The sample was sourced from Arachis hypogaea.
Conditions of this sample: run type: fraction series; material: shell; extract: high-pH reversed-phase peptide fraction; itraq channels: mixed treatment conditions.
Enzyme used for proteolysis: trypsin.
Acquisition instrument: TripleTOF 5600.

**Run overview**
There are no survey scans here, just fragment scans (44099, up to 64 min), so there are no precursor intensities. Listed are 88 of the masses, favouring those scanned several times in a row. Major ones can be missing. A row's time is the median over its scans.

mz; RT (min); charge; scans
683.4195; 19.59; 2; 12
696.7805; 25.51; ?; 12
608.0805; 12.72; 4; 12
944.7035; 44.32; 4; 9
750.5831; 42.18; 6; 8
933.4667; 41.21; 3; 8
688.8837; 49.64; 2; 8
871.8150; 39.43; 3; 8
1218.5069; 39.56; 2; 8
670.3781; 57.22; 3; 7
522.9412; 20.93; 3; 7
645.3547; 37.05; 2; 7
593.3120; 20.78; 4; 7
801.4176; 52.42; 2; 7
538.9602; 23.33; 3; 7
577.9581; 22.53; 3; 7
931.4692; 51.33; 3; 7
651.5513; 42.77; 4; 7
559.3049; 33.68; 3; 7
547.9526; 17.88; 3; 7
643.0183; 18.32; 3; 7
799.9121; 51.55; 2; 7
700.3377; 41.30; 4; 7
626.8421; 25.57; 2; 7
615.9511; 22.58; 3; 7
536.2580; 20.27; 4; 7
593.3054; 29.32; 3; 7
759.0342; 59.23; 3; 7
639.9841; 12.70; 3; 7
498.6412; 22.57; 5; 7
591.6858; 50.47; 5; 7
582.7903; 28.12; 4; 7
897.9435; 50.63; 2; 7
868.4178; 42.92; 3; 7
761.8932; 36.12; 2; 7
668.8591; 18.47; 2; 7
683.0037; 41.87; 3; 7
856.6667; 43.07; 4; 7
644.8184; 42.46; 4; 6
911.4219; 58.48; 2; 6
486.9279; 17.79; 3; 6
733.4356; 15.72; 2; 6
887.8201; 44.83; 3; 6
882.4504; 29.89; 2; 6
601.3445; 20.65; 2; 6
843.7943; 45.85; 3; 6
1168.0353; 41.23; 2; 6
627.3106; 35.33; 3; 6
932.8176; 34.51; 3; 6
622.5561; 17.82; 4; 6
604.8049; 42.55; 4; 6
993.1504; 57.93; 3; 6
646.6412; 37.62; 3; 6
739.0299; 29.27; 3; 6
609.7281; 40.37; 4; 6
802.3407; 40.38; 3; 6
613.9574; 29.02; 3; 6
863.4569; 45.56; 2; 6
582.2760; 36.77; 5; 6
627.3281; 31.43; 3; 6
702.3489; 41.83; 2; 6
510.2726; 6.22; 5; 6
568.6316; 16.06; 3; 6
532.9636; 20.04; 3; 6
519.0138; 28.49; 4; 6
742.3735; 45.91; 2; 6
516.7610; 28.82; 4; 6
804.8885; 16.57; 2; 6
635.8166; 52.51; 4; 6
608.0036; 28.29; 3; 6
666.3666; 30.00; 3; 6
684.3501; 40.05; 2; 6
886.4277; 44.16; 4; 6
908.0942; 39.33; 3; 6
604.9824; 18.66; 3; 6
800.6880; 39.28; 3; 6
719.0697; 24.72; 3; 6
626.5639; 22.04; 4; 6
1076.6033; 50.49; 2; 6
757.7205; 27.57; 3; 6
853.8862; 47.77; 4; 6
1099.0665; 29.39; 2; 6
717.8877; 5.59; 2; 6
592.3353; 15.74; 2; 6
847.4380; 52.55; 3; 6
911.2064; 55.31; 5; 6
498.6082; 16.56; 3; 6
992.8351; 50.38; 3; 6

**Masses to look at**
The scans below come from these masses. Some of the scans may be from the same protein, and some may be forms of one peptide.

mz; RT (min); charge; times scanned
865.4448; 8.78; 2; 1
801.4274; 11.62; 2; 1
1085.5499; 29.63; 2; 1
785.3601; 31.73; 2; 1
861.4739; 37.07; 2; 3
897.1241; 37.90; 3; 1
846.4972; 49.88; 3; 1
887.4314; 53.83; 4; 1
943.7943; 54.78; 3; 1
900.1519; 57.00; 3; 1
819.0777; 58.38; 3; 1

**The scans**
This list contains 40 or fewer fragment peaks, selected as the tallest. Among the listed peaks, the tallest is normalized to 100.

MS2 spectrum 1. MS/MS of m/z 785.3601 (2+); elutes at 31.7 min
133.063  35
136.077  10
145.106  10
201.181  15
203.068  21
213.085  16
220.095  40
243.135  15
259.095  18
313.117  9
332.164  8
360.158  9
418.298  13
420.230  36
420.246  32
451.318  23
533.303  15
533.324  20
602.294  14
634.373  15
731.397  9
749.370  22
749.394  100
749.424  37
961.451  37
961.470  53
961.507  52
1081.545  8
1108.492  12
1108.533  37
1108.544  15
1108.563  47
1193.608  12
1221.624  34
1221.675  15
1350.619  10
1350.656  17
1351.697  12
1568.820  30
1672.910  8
Labelled peaks: 133.063 [y_1], 203.068 [y_2-NH3], 213.085 [DP internal], 220.095 [y_2], 243.135 [LE internal], 360.158 [PDF internal], 420.246 [b_1], 533.324 [b_2], 634.373 [b_3], 731.397 [b_4-H2O], 749.394 [b_4], 961.470 [b_6], 1108.544 [b_7], 1221.624 [b_8], 1350.656 [b_9]
Possible peptides:
1) [+304.2054]-DITDPDFLESN, high

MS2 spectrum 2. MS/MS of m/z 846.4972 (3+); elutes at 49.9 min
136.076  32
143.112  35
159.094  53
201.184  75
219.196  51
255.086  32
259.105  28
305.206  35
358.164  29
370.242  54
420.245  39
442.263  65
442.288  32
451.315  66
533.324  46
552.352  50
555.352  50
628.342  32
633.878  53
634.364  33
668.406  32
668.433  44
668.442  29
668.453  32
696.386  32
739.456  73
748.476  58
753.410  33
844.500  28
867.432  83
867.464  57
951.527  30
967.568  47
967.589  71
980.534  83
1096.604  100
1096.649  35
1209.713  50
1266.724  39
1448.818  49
Labelled peaks: 370.242 [b_4++], 442.263 [b_1], 451.315 [y_1], 555.352 [b_2], 633.878 [b_9++], 668.442 [b_3], 748.476 [y_4], 967.589 [b_6], 1096.649 [b_7], 1209.713 [b_8], 1266.724 [b_9], 1448.818 [b_11-H2O]
Possible peptides:
1) [+304.2054]-HLIAIDELGISLIPPVTK[+304.2054], high

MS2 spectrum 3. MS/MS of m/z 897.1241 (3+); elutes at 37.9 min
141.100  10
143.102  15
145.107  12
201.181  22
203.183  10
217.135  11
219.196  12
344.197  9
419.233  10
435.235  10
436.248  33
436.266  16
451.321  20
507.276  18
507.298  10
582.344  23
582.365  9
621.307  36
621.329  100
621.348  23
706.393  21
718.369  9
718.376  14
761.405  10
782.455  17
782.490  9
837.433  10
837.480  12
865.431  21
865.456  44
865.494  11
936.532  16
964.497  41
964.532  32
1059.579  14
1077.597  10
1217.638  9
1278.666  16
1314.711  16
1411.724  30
Labelled peaks: 344.197 [PFV internal], 436.248 [b_1], 451.321 [y_1], 507.298 [b_2], 582.365 [y_2], 621.329 [b_3], 706.393 [y_10++], 718.376 [b_4], 782.490 [y_4], 865.456 [b_5], 936.532 [a_6], 964.532 [b_6], 1059.579 [y_6], 1077.597 [b_7], 1217.638 [y_8], 1278.666 [b_10], 1314.711 [y_9]
Possible peptides:
1) [+304.2054]-MANPFVIGSGPPGTNYTVMK[+304.2054], high

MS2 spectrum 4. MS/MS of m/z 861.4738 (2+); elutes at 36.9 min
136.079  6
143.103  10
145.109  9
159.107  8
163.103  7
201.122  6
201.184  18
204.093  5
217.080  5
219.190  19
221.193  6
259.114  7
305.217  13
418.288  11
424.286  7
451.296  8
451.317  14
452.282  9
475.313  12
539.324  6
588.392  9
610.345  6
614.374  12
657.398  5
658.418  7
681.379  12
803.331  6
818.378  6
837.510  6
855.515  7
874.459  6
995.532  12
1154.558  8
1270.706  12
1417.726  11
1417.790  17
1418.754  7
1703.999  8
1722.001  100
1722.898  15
Labelled peaks: 424.286 [a_1], 451.317 [y_1], 452.282 [b_1], 610.345 [b_3], 614.374 [y_2], 681.379 [b_4], 837.510 [y_4-H2O], 855.515 [y_4], 995.532 [b_6], 1270.706 [y_8]
Possible peptides:
1) [+304.2054]-FSAAWQLYK[+304.2054], high

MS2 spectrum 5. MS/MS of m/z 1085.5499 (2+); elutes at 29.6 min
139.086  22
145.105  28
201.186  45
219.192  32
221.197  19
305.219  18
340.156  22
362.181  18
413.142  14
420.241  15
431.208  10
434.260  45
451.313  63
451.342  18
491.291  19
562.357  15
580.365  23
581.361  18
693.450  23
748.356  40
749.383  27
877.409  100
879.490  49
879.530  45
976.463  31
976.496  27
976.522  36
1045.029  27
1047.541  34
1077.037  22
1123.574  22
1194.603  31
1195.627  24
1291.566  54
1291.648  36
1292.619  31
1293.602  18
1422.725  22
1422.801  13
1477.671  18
Labelled peaks: 434.260 [b_1], 451.313 [y_1], 562.357 [y_2-H2O], 580.365 [y_2], 693.450 [y_3], 877.409 [b_5], 879.530 [y_4], 976.496 [b_6], 976.522 [y_5-H2O], 1047.541 [b_7], 1077.037 [precursor-NH3++], 1123.574 [y_6], 1422.725 [y_9], 1477.671 [b_10]
Possible peptides:
1) [+304.2054]-EGQEEVAEDWLEK[+304.2054], high

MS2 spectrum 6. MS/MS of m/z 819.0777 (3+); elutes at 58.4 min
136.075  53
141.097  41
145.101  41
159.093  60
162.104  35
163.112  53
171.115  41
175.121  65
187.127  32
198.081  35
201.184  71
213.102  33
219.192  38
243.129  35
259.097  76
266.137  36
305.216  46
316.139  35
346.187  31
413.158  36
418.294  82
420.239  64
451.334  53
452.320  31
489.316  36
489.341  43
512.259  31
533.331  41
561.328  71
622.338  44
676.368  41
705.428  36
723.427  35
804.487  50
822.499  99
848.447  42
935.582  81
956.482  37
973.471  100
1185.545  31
Labelled peaks: 159.093 [immonium W], 175.121 [y_1], 418.294 [b_1], 489.341 [b_2], 561.328 [y_5], 676.368 [y_6], 705.428 [b_4-H2O], 723.427 [b_4], 804.487 [b_5-H2O], 822.499 [b_5], 935.582 [b_6], 956.482 [y_9-NH3]
Possible peptides:
1) [+304.2054]-LAFSVIWEMTPEADIVSSR, fairly high

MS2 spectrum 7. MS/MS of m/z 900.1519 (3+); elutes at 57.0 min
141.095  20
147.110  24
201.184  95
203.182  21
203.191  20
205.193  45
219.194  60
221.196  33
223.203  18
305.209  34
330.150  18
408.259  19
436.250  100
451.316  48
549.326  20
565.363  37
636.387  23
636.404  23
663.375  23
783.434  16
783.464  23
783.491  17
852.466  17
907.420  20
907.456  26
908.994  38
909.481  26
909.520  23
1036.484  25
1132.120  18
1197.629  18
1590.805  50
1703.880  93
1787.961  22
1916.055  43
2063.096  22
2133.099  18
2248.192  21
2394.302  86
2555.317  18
Labelled peaks: 305.209 [cleaved tag], 408.259 [a_1], 436.250 [b_1], 451.316 [y_1], 549.326 [b_2], 565.363 [y_2], 636.404 [y_3], 663.375 [b_3], 783.464 [y_4], 852.466 [b_12++], 907.456 [b_5], 908.994 [b_13++], 1036.484 [b_6], 1132.120 [y_17++], 1590.805 [b_11], 1703.880 [b_12], 1916.055 [b_14], 2063.096 [b_15], 2248.192 [b_17]
Possible peptides:
1) [+304.2054]-MLNEDELRDAVLLVFANK[+304.2054], high

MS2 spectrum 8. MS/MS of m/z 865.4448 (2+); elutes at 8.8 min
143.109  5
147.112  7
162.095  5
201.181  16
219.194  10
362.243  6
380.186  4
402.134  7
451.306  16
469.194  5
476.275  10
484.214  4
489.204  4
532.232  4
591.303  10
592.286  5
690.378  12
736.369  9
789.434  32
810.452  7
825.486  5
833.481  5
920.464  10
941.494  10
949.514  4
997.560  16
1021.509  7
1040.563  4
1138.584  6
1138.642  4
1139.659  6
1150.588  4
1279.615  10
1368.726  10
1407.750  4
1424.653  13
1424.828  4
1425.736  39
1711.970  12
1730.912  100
Labelled peaks: 476.275 [b_3], 591.303 [b_4], 690.378 [b_5], 789.434 [b_6], 810.452 [y_4], 920.464 [b_7], 941.494 [y_5], 1021.509 [b_8], 1040.563 [y_6], 1150.588 [b_9], 1279.615 [b_10]
Possible peptides:
1) [+304.2054]-GGGDVVMTEEK[+304.2054], high

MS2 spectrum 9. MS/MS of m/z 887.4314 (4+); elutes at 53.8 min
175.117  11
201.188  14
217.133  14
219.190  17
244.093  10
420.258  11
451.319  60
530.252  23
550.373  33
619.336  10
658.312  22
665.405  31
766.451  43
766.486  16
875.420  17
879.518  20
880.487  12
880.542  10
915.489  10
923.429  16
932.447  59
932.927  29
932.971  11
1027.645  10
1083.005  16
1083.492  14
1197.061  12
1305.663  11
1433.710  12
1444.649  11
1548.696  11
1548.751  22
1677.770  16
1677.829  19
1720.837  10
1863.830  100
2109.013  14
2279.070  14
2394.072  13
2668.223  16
Labelled peaks: 244.093 [EN internal], 451.319 [y_1], 550.373 [y_2], 658.312 [PFGLDQ internal], 665.405 [y_3], 766.451 [y_4], 923.429 [b_13-H2O++], 932.447 [b_13++], 1083.005 [b_16++], 1197.061 [b_18++], 1305.663 [b_8], 1433.710 [b_9], 1548.751 [b_10], 1677.829 [b_11], 1863.830 [b_13], 2668.223 [b_20]
Possible peptides:
1) [+304.2054]-DRPLEFENQDEADPFGLDQFLTDVK[+304.2054], fairly high

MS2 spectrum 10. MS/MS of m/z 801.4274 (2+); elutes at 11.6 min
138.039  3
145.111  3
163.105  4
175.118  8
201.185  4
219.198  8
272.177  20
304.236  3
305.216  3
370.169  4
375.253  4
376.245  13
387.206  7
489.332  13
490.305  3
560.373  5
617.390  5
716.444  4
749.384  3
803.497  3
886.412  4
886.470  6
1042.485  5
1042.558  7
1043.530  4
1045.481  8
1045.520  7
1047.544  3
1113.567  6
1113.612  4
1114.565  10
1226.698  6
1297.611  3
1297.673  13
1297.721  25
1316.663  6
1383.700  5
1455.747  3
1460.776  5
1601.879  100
Labelled peaks: 175.118 [y_1], 370.169 [y_3-NH3], 376.245 [b_1], 387.206 [y_3], 489.332 [b_2], 560.373 [b_3], 617.390 [b_4], 803.497 [b_6], 1113.567 [y_11]
Possible peptides:
1) [+304.2054]-AIAGVSVANQPDR, high

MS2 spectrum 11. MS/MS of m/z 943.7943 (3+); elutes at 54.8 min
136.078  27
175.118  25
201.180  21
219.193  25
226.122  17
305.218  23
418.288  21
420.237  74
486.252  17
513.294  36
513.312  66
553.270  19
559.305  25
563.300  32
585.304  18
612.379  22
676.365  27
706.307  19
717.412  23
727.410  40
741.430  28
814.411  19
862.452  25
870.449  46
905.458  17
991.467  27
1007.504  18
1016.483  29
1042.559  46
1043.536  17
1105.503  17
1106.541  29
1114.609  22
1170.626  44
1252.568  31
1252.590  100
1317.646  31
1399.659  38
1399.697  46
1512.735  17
Labelled peaks: 175.118 [y_1], 513.312 [y_4], 563.300 [b_2], 612.379 [y_5], 741.430 [y_6], 862.452 [b_5], 1042.559 [y_9], 1170.626 [y_11], 1252.590 [b_8], 1399.659 [b_9], 1512.735 [b_10]
Possible peptides:
1) [+304.2054]-EEIGEENFFLFGATAEEVPQLR, high

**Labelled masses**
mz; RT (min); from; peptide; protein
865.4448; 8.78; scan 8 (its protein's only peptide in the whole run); [+304.2054]-GGGDVVMTEEK[+304.2054]; ubiquitinyl hydrolase 1 (A0A444YX62) (rests on one peptide)
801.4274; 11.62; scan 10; [+304.2054]-AIAGVSVANQPDR; OTU domain-containing protein (A0A445CMB4)
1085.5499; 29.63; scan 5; [+304.2054]-EGQEEVAEDWLEK[+304.2054]; Alpha-1,4 glucan phosphorylase (A0A445AN05)
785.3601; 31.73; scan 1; [+304.2054]-DITDPDFLESN; Tyrosinase copper-binding domain-containing protein (A0A444ZWU6)
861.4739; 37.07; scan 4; [+304.2054]-FSAAWQLYK[+304.2054]; phosphoenolpyruvate carboxylase (A0A445A3P9)
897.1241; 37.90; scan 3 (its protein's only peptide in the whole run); [+304.2054]-MANPFVIGSGPPGTNYTVMK[+304.2054]; dihydropyrimidine dehydrogenase (NADP(+)) (A0A445D1B7) (rests on one peptide)
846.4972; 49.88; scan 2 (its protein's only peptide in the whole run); [+304.2054]-HLIAIDELGISLIPPVTK[+304.2054]; phosphopantothenoylcysteine decarboxylase (A0A445C844) (rests on one peptide)
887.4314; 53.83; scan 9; [+304.2054]-DRPLEFENQDEADPFGLDQFLTDVK[+304.2054]; SKI-interacting protein SKIP SNW domain-containing protein (A0A444YZQ5)
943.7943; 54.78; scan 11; [+304.2054]-EEIGEENFFLFGATAEEVPQLR; Alpha-1,4 glucan phosphorylase (A0A445AN05)
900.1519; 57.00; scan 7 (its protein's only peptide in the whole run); [+304.2054]-MLNEDELRDAVLLVFANK[+304.2054]; ADP-ribosylation factor (A0A445BLT5) (rests on one peptide)
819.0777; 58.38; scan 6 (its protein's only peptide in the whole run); [+304.2054]-LAFSVIWEMTPEADIVSSR; Exosome complex exonuclease RRP44 homolog A (A0A444WWE1) (rests on one peptide)

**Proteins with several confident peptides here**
- Scans 5 and 11: 2 peptides of Alpha-1,4 glucan phosphorylase (Ahy_B01g051884, A0A445AN05). These scans cover residues 185-197 and 717-738 of its 850 residues.